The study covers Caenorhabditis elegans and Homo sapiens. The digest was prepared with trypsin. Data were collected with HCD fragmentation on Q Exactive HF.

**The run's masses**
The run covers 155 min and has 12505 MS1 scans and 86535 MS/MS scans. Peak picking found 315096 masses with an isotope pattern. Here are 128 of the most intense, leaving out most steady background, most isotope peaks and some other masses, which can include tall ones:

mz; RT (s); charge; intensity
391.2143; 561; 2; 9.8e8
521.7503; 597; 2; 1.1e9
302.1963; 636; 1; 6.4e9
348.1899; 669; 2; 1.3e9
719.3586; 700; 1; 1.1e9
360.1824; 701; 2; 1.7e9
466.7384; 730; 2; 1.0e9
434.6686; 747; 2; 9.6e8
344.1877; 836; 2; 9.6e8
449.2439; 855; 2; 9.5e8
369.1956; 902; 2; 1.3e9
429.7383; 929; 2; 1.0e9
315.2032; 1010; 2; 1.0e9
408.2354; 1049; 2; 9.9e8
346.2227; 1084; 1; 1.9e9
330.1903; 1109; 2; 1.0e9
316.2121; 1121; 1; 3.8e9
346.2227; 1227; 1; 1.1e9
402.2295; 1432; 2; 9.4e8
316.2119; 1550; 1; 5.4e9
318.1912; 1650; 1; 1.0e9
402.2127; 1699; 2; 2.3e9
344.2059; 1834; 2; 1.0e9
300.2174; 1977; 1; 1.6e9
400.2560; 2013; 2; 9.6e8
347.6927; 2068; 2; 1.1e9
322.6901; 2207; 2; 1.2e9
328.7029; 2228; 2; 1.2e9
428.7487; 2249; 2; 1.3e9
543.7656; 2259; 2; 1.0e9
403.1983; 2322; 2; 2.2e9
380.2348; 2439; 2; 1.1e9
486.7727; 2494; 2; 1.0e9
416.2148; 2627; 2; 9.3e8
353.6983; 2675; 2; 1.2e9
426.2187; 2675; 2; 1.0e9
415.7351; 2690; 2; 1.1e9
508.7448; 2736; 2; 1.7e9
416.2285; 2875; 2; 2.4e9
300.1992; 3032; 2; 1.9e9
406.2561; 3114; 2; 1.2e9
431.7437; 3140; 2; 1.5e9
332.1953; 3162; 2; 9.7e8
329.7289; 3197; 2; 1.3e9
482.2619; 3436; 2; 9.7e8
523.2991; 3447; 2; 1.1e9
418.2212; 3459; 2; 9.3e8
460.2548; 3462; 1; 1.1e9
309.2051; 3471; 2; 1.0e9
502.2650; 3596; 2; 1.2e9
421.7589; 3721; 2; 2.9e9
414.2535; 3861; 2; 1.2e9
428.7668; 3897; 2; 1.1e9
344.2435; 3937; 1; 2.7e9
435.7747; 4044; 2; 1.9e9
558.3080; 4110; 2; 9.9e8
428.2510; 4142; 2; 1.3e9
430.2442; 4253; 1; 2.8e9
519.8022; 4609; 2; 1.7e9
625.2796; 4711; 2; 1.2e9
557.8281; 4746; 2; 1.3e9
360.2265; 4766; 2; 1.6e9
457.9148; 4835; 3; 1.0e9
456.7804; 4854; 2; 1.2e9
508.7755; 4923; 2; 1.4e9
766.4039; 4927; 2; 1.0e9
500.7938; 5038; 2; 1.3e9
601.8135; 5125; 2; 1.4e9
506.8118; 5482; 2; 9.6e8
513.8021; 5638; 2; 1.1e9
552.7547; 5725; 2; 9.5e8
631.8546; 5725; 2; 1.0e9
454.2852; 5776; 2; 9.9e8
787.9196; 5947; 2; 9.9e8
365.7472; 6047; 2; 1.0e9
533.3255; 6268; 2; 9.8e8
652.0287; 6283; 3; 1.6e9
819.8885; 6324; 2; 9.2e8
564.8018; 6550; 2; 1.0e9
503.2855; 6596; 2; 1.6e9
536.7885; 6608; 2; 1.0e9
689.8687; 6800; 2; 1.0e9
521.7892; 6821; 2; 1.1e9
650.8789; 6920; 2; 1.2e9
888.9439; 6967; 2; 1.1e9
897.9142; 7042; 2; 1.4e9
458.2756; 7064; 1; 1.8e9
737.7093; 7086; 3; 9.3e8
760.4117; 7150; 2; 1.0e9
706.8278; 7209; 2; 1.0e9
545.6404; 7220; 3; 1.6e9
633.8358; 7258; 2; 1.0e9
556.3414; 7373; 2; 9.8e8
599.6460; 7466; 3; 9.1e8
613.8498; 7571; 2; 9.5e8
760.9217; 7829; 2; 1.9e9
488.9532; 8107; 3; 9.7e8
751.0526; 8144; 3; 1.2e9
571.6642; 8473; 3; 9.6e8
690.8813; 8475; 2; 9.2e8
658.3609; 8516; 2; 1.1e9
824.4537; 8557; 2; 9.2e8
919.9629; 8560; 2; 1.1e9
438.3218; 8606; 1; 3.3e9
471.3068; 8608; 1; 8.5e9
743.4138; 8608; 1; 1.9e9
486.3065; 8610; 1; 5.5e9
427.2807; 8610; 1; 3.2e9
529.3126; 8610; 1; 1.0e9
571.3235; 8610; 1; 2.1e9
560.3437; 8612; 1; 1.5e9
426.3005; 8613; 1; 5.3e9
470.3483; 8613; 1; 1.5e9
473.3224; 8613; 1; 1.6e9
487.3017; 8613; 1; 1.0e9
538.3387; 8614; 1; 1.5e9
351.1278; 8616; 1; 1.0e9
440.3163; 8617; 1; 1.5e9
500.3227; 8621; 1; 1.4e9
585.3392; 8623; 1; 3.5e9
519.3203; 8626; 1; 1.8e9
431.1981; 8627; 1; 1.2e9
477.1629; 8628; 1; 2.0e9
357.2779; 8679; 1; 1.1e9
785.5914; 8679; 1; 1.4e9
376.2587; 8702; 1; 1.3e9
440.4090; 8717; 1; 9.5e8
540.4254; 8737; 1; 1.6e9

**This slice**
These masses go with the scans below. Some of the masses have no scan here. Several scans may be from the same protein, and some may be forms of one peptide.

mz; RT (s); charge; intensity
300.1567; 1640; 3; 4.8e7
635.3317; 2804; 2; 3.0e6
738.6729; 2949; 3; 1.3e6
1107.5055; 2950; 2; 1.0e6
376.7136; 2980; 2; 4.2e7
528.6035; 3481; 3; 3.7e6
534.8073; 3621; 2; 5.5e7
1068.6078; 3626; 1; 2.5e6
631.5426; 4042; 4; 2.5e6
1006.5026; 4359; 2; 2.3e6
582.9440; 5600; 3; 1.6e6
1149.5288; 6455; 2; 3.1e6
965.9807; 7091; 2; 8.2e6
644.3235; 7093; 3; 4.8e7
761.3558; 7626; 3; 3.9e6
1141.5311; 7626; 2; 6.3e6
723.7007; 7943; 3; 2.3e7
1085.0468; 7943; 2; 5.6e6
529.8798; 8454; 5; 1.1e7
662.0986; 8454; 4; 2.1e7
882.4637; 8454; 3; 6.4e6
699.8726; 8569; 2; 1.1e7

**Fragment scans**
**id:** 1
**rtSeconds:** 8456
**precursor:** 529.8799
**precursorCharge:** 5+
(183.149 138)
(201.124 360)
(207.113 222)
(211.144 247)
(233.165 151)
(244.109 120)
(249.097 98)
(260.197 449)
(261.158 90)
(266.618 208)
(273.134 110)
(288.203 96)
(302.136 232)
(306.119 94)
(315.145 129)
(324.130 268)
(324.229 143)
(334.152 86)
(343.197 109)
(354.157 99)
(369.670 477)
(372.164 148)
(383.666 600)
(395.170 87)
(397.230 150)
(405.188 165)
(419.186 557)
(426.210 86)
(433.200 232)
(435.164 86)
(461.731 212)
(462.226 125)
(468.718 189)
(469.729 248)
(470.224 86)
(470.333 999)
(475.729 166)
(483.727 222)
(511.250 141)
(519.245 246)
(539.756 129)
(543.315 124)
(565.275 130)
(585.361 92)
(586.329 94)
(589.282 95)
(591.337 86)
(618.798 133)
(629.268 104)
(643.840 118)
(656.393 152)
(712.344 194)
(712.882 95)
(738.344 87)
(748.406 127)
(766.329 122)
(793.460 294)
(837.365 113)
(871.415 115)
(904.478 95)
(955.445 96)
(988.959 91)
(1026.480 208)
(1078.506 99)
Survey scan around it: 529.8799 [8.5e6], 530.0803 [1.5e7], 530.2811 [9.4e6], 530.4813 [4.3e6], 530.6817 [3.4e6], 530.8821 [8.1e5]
Top hit: TVAYHEAGHAIAGWFLQHADPLLK - good
Identified fragments:
- y4, 470.333
- y2, 260.197
- b2, 201.124
- y7, 793.460
- int. HAD, 324.130
- b10++, 519.245
- b9++, 483.727
- y6, 656.393
- y7++, 397.230
- int. AYH, 372.164
- int. PLL, 324.229
- int. AGW, 315.145
- y13++, 748.406
- y12++, 712.882
- y8-NH3, 904.478
- y5, 585.361
- int. HEAG, 395.170
- y10++, 591.337

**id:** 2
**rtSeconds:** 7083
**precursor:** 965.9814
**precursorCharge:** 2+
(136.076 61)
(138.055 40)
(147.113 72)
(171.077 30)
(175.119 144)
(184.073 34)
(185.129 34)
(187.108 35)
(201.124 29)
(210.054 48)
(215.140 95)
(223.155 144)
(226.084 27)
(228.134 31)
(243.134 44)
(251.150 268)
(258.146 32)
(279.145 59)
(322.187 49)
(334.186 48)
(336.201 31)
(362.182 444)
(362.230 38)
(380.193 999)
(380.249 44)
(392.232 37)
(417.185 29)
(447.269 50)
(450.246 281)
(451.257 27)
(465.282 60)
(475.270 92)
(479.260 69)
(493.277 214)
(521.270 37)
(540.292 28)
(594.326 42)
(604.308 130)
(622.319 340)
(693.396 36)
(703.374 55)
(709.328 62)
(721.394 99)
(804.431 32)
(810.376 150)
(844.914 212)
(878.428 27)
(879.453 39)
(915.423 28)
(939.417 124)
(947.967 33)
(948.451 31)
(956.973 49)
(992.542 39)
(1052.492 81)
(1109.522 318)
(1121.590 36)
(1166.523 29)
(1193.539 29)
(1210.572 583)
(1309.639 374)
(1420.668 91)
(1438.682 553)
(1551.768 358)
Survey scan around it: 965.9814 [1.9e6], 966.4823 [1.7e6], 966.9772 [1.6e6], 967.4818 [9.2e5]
Top hit: EIHLEVTGLETSGDQFR - firm
Identified fragments:
- b3, 380.193
- y11, 1210.572
- y13, 1438.682
- b3-H2O, 362.182
- y14, 1551.768
- b5, 622.319
- y10, 1109.522
- y3, 450.246
- int. IH, 251.150
- b4, 493.277
- y15++, 844.914
- y7, 810.376
- y1, 175.119
- int. IH-CO, 223.155
- b5-H2O, 604.308
- y8, 939.417
- b6, 721.394
- a2, 215.140
- b4-H2O, 475.270
- y13-H2O, 1420.668
- y9, 1052.492
- int. HLEV, 479.260
- y6, 709.328
- a4, 465.282
- b6-H2O, 703.374
- parent-H2O++, 956.973
- y2, 322.187
- b2, 243.134
- a5, 594.326
- b9, 992.542
- b8, 879.453
- a6, 693.396
- b10, 1121.590
- b7-H2O, 804.431
- int. VTG, 258.146
- y11-NH3, 1193.539
- int. VT, 201.124

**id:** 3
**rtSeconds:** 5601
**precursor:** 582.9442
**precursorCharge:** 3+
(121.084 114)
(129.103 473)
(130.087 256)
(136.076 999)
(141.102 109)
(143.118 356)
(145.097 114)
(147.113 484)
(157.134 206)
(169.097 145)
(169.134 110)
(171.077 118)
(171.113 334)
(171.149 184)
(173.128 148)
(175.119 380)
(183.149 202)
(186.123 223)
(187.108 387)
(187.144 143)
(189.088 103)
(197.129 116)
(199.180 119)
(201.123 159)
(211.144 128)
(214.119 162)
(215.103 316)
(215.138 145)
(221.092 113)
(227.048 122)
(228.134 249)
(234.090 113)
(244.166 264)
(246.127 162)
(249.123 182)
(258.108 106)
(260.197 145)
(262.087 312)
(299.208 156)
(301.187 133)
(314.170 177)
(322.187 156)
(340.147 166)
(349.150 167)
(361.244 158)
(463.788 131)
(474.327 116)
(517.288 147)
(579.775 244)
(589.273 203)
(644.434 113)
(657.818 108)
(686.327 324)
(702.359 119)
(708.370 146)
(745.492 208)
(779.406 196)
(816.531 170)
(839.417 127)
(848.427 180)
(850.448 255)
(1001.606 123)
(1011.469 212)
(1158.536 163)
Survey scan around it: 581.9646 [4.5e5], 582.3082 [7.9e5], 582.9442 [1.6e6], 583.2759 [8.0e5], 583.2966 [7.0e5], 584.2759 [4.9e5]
Top hit: TC[+57.0215]LGGVFGDHLC[+57.0215]QGPK via the M+1 peak - firm
Identified fragments:
- y1, 147.113
- y1-H2O, 129.103
- y13++, 686.327
- b2, 262.087
- y2, 244.166
- y1-NH3, 130.087
- int. LGG, 228.134
- y10++, 579.775
- y9, 1011.469
- y5, 589.273
- y10, 1158.536
- int. GGV, 214.119
- y3, 301.187
- y7, 839.417
- y6, 702.359
- a2, 234.090
- y12++, 657.818

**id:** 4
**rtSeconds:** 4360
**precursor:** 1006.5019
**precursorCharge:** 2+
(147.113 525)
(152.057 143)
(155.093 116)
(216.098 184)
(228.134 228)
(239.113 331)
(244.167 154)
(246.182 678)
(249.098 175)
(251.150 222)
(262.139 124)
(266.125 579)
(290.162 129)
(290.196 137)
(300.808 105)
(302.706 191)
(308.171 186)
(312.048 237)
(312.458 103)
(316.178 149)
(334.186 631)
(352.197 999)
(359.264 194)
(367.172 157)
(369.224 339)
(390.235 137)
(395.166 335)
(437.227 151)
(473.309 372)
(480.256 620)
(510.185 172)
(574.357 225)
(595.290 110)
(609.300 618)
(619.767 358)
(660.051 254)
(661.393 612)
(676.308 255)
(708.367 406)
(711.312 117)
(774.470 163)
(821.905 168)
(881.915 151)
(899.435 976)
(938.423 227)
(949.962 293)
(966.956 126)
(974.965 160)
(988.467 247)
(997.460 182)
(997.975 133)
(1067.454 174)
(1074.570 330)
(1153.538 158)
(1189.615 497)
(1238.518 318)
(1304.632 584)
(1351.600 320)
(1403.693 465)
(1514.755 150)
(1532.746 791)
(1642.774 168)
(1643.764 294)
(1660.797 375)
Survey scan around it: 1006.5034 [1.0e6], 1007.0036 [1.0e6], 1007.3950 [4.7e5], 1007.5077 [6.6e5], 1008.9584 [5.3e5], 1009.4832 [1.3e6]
Top hit: LTHQEVDDEGNISTNIVK - firm
Identified fragments:
- b3, 352.197
- y16++, 899.435
- y14, 1532.746
- y2, 246.182
- b3-H2O, 334.186
- b4, 480.256
- b5, 609.300
- y6, 661.393
- y12, 1304.632
- int. HQ, 266.125
- y1, 147.113
- y11, 1189.615
- y13, 1403.693
- b6, 708.367
- y15, 1660.797
- y4, 473.309
- b11++, 619.767
- int. HQE, 395.166
- int. TH, 239.113
- y10, 1074.570
- b12, 1351.600
- b11, 1238.518
- y15-NH3, 1643.764
- y17++, 949.962
- b12++, 676.308
- int. NI, 228.134
- b8, 938.423
- y5, 574.357
- y3, 359.264
- int. TN, 216.098
- b9, 1067.454
- y15-H2O++, 821.905
- y15-H2O, 1642.774
- y7, 774.470
- int. THQ, 367.172
- y14-H2O, 1514.755
- parent-NH3++, 997.975
- b13-NH3++, 711.312

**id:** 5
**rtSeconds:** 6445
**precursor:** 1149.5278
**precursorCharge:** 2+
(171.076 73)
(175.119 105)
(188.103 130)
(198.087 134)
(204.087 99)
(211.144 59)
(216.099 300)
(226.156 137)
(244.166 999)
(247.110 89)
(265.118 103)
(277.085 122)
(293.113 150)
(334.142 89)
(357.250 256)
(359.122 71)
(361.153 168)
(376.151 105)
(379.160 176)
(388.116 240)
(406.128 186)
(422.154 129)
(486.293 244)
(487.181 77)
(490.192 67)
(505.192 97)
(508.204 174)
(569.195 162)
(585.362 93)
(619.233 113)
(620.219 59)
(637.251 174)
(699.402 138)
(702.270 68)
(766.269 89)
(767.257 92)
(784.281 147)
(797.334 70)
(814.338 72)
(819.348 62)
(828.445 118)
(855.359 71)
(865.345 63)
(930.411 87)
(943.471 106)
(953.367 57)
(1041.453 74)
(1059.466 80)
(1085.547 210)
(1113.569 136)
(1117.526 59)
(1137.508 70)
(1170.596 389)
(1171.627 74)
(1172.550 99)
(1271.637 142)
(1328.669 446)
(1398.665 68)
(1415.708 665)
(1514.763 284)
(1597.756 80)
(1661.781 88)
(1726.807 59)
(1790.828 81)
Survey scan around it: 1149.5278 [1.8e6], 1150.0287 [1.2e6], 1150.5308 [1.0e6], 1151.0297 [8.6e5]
Top hit: NTYEEM[+15.9949]VSGTGGLDENVELPK - firm
Identified fragments:
- y2, 244.166
- y14, 1415.708
- y13, 1328.669
- y11, 1170.596
- b2, 216.099
- y15, 1514.763
- y3, 357.250
- y4, 486.293
- int. EEM[+15.9949]-H2O, 388.116
- int. EEM[+15.9949], 406.128
- b3, 379.160
- b5, 637.251
- b4, 508.204
- b3-H2O, 361.153
- int. YE, 293.113
- b6, 784.281
- y12, 1271.637
- y6, 699.402
- y2-H2O, 226.156
- y10, 1113.569
- b2-H2O, 198.087
- a2, 188.103
- int. YEE, 422.154
- int. EM[+15.9949], 277.085
- y7, 828.445
- b5-H2O, 619.233
- y8, 943.471
- int. EM[+15.9949]V, 376.151
- int. TY, 265.118
- int. EEM[+15.9949]V, 505.192
- y5, 585.362
- b6-NH3, 767.257
- int. M[+15.9949]V, 247.110
- b6-H2O, 766.269
- int. M[+15.9949]VS, 334.142
- y16, 1661.781
- y17, 1790.828
- int. DEN, 359.122
- y14-NH3, 1398.665
- b4-H2O, 490.192
- b7-H2O, 865.345
- b7-CH4SO, 819.348
- int. LP, 211.144
- b5-NH3, 620.219
- parent-CH4SO++, 1117.526
- b8-NH3, 953.367

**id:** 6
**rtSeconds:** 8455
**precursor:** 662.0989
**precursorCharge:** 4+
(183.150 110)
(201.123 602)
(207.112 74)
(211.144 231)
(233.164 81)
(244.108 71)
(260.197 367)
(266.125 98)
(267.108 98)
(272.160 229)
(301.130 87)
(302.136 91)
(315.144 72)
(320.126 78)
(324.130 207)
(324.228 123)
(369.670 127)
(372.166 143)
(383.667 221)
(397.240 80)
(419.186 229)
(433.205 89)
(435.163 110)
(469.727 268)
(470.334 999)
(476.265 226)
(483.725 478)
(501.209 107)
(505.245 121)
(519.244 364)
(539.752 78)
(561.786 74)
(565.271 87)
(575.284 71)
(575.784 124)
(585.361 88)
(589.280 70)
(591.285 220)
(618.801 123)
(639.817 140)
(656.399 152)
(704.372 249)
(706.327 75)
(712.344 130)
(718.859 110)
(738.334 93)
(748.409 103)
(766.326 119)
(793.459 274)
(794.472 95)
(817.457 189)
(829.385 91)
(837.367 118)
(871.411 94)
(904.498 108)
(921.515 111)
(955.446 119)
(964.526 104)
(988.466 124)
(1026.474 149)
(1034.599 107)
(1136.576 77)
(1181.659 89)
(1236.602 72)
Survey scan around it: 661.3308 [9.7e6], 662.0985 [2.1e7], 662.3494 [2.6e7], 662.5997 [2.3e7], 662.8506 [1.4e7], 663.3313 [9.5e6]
Same neutral mass as scan 1, at another charge and at about the same time. Recurring here: that scan's b9++, b10++, y2, y4, y5, y6, y7 and y13++.
Top hit: TVAYHEAGHAIAGWFLQHADPLLK - firm
Identified fragments:
- y4, 470.334
- b2, 201.123
- b9++, 483.725
- y2, 260.197
- b10++, 519.244
- y7, 793.459
- y12-NH3++, 704.372
- int. PL, 211.144
- b3, 272.160
- int. HAD, 324.130
- y6, 656.399
- int. AYH, 372.166
- b13++, 639.817
- b11++, 575.784
- int. PLL, 324.228
- y8, 921.515
- int. PL-CO, 183.150
- int. AYHE, 501.209
- y9, 1034.599
- y13++, 748.409
- int. HE, 267.108
- int. QH, 266.125
- b8, 829.385
- y10, 1181.659
- y5, 585.361
- int. YH, 301.130
- int. AGW, 315.144
- int. GW, 244.108
Another precursor seems to contribute: DANGFLIDGFPR, charge 2, m/z 661.33; its peaks: y4 476.265, y5 591.285, y7 817.457, y8 964.526

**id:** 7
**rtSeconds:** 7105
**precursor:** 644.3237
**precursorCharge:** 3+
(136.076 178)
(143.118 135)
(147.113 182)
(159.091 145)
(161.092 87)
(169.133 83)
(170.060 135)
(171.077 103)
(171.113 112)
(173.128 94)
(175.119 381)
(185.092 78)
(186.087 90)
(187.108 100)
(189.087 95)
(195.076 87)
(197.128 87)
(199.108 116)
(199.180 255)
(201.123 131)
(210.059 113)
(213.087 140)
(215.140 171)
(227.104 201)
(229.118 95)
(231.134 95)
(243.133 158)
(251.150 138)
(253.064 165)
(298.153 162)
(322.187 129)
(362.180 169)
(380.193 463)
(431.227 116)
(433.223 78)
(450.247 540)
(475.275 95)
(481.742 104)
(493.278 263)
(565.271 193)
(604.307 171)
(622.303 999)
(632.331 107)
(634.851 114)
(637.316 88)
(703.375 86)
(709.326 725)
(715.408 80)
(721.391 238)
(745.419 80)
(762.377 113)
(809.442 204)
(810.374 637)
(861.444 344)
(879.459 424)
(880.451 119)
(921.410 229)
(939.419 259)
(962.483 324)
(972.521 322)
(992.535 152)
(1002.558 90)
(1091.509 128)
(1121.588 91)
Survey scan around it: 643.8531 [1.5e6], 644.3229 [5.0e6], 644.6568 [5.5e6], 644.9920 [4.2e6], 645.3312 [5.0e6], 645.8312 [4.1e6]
Same neutral mass as scan 2, in a different charge state and at about the same time. Recurring here: that scan's b9, b10, y1, y2, y3, y6, y7 and y8.
Top hit: EIHLEVTGLETSGDQFR - firm
Identified fragments:
- y5, 622.303
- y6, 709.326
- y7, 810.374
- y3, 450.247
- b3, 380.193
- b8, 879.459
- y1, 175.119
- b8-H2O, 861.444
- b4, 493.278
- y8, 939.419
- b6, 721.391
- y8-H2O, 921.410
- y4, 565.271
- b5-H2O, 604.307
- a2, 215.140
- b3-H2O, 362.180
- b2, 243.133
- b9, 992.535
- int. IH, 251.150
- int. GL-CO, 143.118
- int. VT, 201.123
- y2, 322.187
- y10-H2O, 1091.509
- b8-H2O++, 431.227
- int. GL, 171.113
- int. TS-H2O, 171.077
- int. EV, 229.118
- int. TS, 189.087
- int. VT-CO, 173.128
- b10, 1121.588
- int. TS-CO, 161.092
- b6-H2O, 703.375
- y3-NH3, 433.223

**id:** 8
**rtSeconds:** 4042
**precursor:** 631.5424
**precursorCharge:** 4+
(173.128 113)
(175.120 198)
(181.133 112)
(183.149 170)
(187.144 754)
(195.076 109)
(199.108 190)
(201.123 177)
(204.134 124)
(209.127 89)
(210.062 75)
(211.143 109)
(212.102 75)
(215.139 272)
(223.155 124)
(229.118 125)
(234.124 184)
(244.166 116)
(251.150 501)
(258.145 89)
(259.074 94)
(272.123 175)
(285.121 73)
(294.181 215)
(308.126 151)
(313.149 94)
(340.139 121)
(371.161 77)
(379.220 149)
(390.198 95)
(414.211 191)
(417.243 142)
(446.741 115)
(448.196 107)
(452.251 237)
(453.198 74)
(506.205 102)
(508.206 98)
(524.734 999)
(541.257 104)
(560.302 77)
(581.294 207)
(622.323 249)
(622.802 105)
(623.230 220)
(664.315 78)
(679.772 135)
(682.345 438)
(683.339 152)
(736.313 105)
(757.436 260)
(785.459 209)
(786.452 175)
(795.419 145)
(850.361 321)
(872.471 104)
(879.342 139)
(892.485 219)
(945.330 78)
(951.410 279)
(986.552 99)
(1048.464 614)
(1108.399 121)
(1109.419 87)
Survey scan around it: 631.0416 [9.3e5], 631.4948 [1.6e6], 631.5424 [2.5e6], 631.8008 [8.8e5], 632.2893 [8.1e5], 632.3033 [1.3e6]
Top hit: no reliable match

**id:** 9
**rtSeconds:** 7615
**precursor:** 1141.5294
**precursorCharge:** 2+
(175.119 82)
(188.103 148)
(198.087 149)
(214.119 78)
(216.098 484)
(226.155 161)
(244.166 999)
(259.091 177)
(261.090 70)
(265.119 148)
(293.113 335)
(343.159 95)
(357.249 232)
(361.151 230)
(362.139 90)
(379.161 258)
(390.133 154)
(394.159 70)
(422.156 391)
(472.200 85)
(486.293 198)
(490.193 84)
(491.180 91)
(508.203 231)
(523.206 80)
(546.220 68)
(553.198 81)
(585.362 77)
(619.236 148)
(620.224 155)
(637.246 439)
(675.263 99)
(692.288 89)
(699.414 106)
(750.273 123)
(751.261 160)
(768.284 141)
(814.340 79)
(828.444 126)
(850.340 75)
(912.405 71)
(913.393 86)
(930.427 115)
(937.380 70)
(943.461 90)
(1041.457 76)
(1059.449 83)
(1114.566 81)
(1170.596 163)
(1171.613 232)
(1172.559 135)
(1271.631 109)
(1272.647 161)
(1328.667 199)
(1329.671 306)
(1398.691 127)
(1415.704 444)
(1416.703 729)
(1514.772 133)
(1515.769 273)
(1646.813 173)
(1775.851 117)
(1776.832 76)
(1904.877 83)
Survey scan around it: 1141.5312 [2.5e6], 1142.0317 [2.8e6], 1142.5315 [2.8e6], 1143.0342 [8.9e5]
Compared with scan 5, the neutral mass is about 16.00 Da lighter. Shared peaks include scan 5's y6, y7, y8, y11, y12, y13, y14 and y15. Moved by the same mass: scan 5's b6 to 768.284.
Top hit: NTYEEMVSGTGGLDENVELPK - firm
Identified fragments:
- y2, 244.166
- y14 13C, 1416.703
- b2, 216.098
- y14, 1415.704
- b5, 637.246
- int. YEE, 422.156
- int. YE, 293.113
- y13 13C, 1329.671
- b3, 379.161
- y3, 357.249
- b4, 508.203
- b3-H2O, 361.151
- y13, 1328.667
- y4, 486.293
- int. EE, 259.091
- y11, 1170.596
- y2-H2O, 226.155
- b6-NH3, 751.261
- b5-NH3, 620.224
- int. EEM, 390.133
- b2-H2O, 198.087
- int. TY, 265.119
- b5-H2O, 619.236
- a2, 188.103
- b6, 768.284
- y15, 1514.772
- y14-NH3, 1398.691
- y7, 828.444
- b6-H2O, 750.273
- y12, 1271.631
- y6, 699.414
- int. ENV, 343.159
- b4-NH3, 491.180
- b3-NH3, 362.139
- y8, 943.461
- int. LDEN, 472.200
- b4-H2O, 490.193
- int. YEEM, 553.198
- int. TYEE, 523.206
- int. NV, 214.119
- y5, 585.362
- b7-NH3, 850.340
- int. TYE, 394.159
- int. EM, 261.090

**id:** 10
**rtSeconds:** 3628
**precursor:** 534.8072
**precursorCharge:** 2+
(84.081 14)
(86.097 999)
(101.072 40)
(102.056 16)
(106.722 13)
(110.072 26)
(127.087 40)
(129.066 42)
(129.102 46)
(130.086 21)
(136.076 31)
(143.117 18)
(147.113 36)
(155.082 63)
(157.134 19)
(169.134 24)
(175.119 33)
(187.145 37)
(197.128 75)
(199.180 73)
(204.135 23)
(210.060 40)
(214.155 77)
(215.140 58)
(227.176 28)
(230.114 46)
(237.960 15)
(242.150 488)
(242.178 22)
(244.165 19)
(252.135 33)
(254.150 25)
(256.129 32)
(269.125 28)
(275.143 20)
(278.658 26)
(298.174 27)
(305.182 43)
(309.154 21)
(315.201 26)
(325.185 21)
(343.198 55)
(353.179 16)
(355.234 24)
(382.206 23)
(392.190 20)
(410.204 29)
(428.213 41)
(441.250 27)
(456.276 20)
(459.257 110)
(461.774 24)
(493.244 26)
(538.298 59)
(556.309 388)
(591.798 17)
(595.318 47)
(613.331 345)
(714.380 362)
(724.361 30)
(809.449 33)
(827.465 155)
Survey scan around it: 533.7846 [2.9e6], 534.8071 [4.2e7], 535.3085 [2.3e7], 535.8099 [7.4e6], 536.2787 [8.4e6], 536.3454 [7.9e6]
Top hit: GAILTGPPGTGK - firm
Identified fragments:
- Imm-L/I, 86.097
- b3, 242.150
- y6, 556.309
- y8, 714.380
- y7, 613.331
- y9, 827.465
- y5, 459.257
- a3, 214.155
- int. LT-H2O, 197.128
- int. IL-CO, 199.180
- int. GP, 155.082
- y6-H2O, 538.298
- int. LT, 215.140
- y7-H2O, 595.318
- y1-H2O, 129.102
- y3, 305.182
- b2, 129.066
- int. GP-CO, 127.087
- a2, 101.072
- int. LT-CO, 187.145
- y1, 147.113
- y9-H2O, 809.449
- int. GPP, 252.135
- int. TGP, 256.129
- int. PPGTG, 410.204
- int. IL, 227.176
- y5-H2O, 441.250
- y6++, 278.658
- b4, 355.234
- y10-H2O++, 461.774
- y2, 204.135
- y1-NH3, 130.086
- int. GPPG, 309.154
- Imm-K-NH3, 84.081

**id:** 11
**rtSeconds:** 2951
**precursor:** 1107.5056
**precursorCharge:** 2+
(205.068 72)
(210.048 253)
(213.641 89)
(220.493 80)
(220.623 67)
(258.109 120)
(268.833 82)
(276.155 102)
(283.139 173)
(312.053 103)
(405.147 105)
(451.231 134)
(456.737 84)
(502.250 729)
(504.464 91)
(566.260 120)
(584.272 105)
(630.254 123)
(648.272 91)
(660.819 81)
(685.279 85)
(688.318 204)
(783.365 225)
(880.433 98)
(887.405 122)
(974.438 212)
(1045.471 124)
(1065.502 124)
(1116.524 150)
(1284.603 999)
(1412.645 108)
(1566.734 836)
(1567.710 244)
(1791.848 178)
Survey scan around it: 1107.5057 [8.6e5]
Top hit: SSTM[+15.9949]GPAPGGAPAAASAQGEPEEK - good
Identified fragments:
- y13, 1284.603
- y17, 1566.734
- y4, 502.250
- y9, 974.438
- y6, 688.318
- y20, 1791.848
- int. APGG, 283.139
- y11, 1116.524
- int. PAPGGA, 451.231
- y10, 1045.471
- b7-H2O, 630.254
- y8, 887.405
- b3-H2O, 258.109
- y15, 1412.645
- b4-H2O, 405.147
- y2, 276.155
- b7, 648.272

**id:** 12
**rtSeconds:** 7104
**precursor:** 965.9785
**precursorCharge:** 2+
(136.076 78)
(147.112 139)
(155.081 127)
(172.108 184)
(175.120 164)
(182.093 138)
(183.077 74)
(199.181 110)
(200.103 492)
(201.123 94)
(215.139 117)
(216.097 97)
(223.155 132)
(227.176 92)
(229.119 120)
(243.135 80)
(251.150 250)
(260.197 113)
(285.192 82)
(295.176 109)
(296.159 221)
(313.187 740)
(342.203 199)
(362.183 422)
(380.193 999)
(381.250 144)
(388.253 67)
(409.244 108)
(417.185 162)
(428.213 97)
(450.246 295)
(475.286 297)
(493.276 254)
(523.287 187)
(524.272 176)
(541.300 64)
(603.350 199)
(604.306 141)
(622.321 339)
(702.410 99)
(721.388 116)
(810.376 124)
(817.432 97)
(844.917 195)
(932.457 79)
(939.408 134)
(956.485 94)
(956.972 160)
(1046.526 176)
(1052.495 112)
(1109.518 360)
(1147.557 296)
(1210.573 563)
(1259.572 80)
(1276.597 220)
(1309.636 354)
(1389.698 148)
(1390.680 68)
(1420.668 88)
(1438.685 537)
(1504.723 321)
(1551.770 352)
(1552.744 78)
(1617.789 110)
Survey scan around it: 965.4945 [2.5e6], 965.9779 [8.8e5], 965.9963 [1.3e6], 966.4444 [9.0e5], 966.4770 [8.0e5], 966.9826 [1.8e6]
Same precursor as scan 2 and at about the same time. Shared peaks include scan 2's y7, y8, y9, y10, y11, y13, y14 and y15++.
Top hit: EIHLEVTGLETSGDQFR - firm
Identified fragments:
- b3, 380.193
- y11, 1210.573
- y13, 1438.685
- b3-H2O, 362.183
- y10, 1109.518
- y12, 1309.636
- y14, 1551.770
- b5, 622.321
- y3, 450.246
- b4, 493.276
- int. IH, 251.150
- int. LEV, 342.203
- y15++, 844.917
- y1, 175.120
- parent-H2O++, 956.972
- b5-H2O, 604.306
- y8, 939.408
- int. IH-CO, 223.155
- y7, 810.376
- int. EV, 229.119
- a2, 215.139
- b6, 721.388
- y9, 1052.495
- int. VT, 201.123
- y13-H2O, 1420.668
- b2, 243.135

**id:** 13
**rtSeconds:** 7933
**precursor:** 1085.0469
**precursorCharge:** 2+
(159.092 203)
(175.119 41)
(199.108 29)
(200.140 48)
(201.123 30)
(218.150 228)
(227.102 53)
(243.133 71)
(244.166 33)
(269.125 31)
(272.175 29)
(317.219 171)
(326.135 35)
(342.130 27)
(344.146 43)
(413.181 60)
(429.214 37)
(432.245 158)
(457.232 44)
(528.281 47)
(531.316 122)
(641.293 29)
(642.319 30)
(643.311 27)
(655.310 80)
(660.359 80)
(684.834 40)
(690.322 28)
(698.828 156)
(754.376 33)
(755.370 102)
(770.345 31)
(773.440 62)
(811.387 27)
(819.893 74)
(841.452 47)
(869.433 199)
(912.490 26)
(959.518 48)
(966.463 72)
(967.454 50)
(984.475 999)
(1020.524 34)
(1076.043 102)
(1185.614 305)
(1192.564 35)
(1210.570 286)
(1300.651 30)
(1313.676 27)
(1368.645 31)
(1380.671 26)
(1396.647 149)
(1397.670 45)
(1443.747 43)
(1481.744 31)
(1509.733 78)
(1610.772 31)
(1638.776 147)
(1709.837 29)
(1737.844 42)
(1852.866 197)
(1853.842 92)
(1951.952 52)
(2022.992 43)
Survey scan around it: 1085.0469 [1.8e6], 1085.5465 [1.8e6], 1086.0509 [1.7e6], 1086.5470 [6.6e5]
Top hit: ERLENNIDPEWLEVDVAK - firm
Identified fragments:
- b8, 984.475
- y10, 1185.614
- b10, 1210.570
- y2, 218.150
- Imm-W, 159.092
- b15, 1852.866
- y3, 317.219
- y4, 432.245
- b11++, 698.828
- b11, 1396.647
- b13, 1638.776
- y5, 531.316
- b12++, 755.370
- parent-H2O++, 1076.043
- y6, 660.359
- int. PEWLE, 655.310
- b12, 1509.733
- b13++, 819.893
- b8-H2O, 966.463
- int. LE, 243.133
- y7, 773.440
- int. PEW, 413.181
- int. PE, 227.102
- b16, 1951.952
- b8-NH3, 967.454
- y2-H2O, 200.140
- y8, 959.518
- b4, 528.281
- int. LEVD, 457.232
- b17, 2022.992
- int. EVD, 344.146
- b14, 1737.844
- int. EWL, 429.214
- int. EVD-H2O, 326.135
- b10-H2O, 1192.564
- y17++, 1020.524
- int. PEWLEV, 754.376
- a12, 1481.744
- b2-NH3, 269.125
- a13, 1610.772
- y11, 1300.651
- b5, 642.319
- y2-NH3, 201.123
- int. PE-CO, 199.108
- b11-NH3++, 690.322
- int. DPE, 342.130

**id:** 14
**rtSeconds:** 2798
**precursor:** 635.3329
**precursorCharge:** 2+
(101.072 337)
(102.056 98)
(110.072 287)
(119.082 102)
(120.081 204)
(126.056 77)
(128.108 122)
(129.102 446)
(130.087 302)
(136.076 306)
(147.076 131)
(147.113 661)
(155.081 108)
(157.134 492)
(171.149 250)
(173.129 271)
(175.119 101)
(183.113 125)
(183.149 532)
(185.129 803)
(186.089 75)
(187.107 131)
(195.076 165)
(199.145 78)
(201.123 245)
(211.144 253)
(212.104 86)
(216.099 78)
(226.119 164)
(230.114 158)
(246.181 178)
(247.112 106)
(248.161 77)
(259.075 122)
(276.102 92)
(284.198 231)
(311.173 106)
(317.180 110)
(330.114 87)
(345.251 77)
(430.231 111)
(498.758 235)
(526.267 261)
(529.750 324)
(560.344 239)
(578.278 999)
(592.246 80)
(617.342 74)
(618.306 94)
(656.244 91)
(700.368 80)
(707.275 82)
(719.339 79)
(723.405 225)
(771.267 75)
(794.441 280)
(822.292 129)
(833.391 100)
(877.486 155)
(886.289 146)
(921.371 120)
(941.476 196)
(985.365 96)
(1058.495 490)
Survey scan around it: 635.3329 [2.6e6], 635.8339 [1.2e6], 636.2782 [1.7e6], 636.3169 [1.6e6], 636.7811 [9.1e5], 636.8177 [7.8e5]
Top hit: VTQM[+15.9949]AYSQVVK - firm
Identified fragments:
- y1, 147.113
- y1-H2O, 129.102
- Imm-Q, 101.072
- Imm-Y, 136.076
- y1-NH3, 130.087
- y7, 794.441
- a2, 173.129
- y9-H2O++, 526.267
- b2, 201.123
- y5, 560.344
- y6, 723.405
- y8, 941.476
- y2, 246.181
- b2-H2O, 183.113
- b3-H2O, 311.173
- y3, 345.251

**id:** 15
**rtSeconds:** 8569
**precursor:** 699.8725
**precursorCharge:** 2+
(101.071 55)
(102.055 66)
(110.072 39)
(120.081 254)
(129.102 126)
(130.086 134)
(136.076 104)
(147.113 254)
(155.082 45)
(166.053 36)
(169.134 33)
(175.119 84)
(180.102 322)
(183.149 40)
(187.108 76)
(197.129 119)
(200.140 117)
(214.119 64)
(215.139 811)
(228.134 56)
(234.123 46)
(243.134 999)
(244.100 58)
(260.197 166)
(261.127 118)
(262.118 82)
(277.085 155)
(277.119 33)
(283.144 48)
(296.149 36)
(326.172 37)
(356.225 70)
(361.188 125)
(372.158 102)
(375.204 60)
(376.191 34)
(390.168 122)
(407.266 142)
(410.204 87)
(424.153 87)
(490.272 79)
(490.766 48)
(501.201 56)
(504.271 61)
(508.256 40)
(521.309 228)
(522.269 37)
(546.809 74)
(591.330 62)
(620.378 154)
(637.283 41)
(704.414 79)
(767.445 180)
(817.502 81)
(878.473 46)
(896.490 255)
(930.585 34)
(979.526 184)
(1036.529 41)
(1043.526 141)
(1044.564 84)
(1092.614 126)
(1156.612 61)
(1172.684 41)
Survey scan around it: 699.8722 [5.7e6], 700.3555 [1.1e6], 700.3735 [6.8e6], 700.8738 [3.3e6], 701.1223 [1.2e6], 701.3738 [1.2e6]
Top hit: IEIM[+15.9949]EFVNFLK - fair; else LEIM[+15.9949]EFVNFLK - speculative
The I/L forms fit the peaks equally well.
Identified fragments, taking the likeliest candidate:
- b2, 243.134
- a2, 215.139
- y7, 896.490
- Imm-F, 120.081
- y1, 147.113
- y4, 521.309
- y8-CH4SO, 979.526
- y6, 767.445
- y2, 260.197
- int. M[+15.9949]E, 277.085
- y5, 620.378
- y3, 407.266
- y8, 1043.526
- y1-NH3, 130.086
- y1-H2O, 129.102
- y9-CH4SO, 1092.614
- int. FVN, 361.188
- int. EIM[+15.9949], 390.168
- int. IM[+15.9949], 261.127
- int. EIM[+15.9949]-H2O, 372.158
- int. M[+15.9949]EF, 424.153
- int. NF, 262.118
- Imm-E, 102.055
- int. VN, 214.119
- y9, 1156.612
- int. NFL, 375.204
- int. NF-CO, 234.123
- y7-H2O, 878.473
- int. FVNF, 508.256
- y8++, 522.269
- int. EF, 277.119

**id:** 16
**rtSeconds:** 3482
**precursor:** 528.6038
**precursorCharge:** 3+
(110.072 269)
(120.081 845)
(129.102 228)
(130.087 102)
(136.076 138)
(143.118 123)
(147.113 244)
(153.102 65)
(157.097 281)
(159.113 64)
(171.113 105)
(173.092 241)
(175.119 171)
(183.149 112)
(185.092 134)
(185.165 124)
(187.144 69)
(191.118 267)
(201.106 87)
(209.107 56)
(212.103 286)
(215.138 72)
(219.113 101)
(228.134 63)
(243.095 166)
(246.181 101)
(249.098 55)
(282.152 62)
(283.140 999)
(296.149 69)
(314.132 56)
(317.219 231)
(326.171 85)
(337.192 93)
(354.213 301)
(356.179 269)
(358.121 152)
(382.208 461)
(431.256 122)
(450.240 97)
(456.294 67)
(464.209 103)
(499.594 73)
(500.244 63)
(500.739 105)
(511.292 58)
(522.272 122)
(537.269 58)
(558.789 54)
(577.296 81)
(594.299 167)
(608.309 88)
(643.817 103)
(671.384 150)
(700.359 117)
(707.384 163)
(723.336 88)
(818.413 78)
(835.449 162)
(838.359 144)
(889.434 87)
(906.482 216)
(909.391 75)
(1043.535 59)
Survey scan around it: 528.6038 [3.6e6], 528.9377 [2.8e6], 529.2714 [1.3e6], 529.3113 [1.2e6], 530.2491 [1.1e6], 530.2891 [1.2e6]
Top hit: SPLDQHAQLYQQR - firm
Identified fragments:
- a2, 157.097
- Imm-H, 110.072
- y7, 906.482
- y1, 175.119
- y4, 594.299
- y5, 707.384
- y6, 835.449
- Imm-Y, 136.076
- b2, 185.092
- y8++, 522.272
- y11++, 700.359
- y10++, 643.817
- int. PLD, 326.171
- y6-NH3, 818.413
- y12+++, 499.594
- y8, 1043.535

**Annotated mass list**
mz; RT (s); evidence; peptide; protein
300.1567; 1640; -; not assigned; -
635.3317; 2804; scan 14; VTQM[+15.9949]AYSQVVK; spg-7
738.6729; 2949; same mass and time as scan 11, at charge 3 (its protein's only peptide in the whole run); SSTM[+15.9949]GPAPGGAPAAASAQGEPEEK; C32E8.4 (rests on one peptide)
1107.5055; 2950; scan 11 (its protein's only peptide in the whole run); SSTM[+15.9949]GPAPGGAPAAASAQGEPEEK; C32E8.4 (rests on one peptide)
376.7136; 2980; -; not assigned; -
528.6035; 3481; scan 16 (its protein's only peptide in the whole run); SPLDQHAQLYQQR; Apple domain-containing protein (Q22631) (rests on one peptide)
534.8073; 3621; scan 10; GAILTGPPGTGK; spg-7 (or a close relative)
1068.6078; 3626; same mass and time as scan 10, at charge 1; GAILTGPPGTGK; spg-7 (or a close relative)
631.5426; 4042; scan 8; not assigned; -
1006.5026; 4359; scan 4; LTHQEVDDEGNISTNIVK; zen-4
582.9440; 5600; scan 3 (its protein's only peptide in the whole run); TC[+57.0215]LGGVFGDHLC[+57.0215]QGPK via the M+1 peak; Apple domain-containing protein (Q22631) (rests on one peptide)
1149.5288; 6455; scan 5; NTYEEM[+15.9949]VSGTGGLDENVELPK; spg-7
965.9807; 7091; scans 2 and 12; EIHLEVTGLETSGDQFR; K Homology domain-containing protein (Q8MXD9)
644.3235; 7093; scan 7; EIHLEVTGLETSGDQFR; K Homology domain-containing protein (Q8MXD9)
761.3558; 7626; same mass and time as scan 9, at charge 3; NTYEEMVSGTGGLDENVELPK; spg-7
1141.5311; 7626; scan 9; NTYEEMVSGTGGLDENVELPK; spg-7
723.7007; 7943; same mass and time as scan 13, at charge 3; ERLENNIDPEWLEVDVAK; K Homology domain-containing protein (Q8MXD9)
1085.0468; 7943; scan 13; ERLENNIDPEWLEVDVAK; K Homology domain-containing protein (Q8MXD9)
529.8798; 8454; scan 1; TVAYHEAGHAIAGWFLQHADPLLK; spg-7
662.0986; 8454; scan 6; TVAYHEAGHAIAGWFLQHADPLLK; spg-7
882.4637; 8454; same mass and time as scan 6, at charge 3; TVAYHEAGHAIAGWFLQHADPLLK; spg-7
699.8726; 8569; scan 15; IEIM[+15.9949]EFVNFLK (I or L uncertain); spg-7 (or a close relative)

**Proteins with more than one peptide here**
- Scans 1, 5, 6, 9, 10, 14 and 15: 5 peptides of AFG3-like protein spg-7 (spg-7, Q9N3T5). These scans cover residues 303-313, 328-339, 555-578, 638-648 and 739-759 of its 782 residues. 2 of the peptides could also come from a close relative.
- Scans 2, 7, 12 and 13: 2 peptides of K Homology domain-containing protein (CELE_E02D9.1, Q8MXD9). These scans cover residues 81-97 and 108-125 of its 315 residues.
- Scans 3 and 16: 2 peptides of Apple domain-containing protein (CELE_T21B6.3, Q22631). These scans cover residues 357-369 and 577-592 of its 821 residues.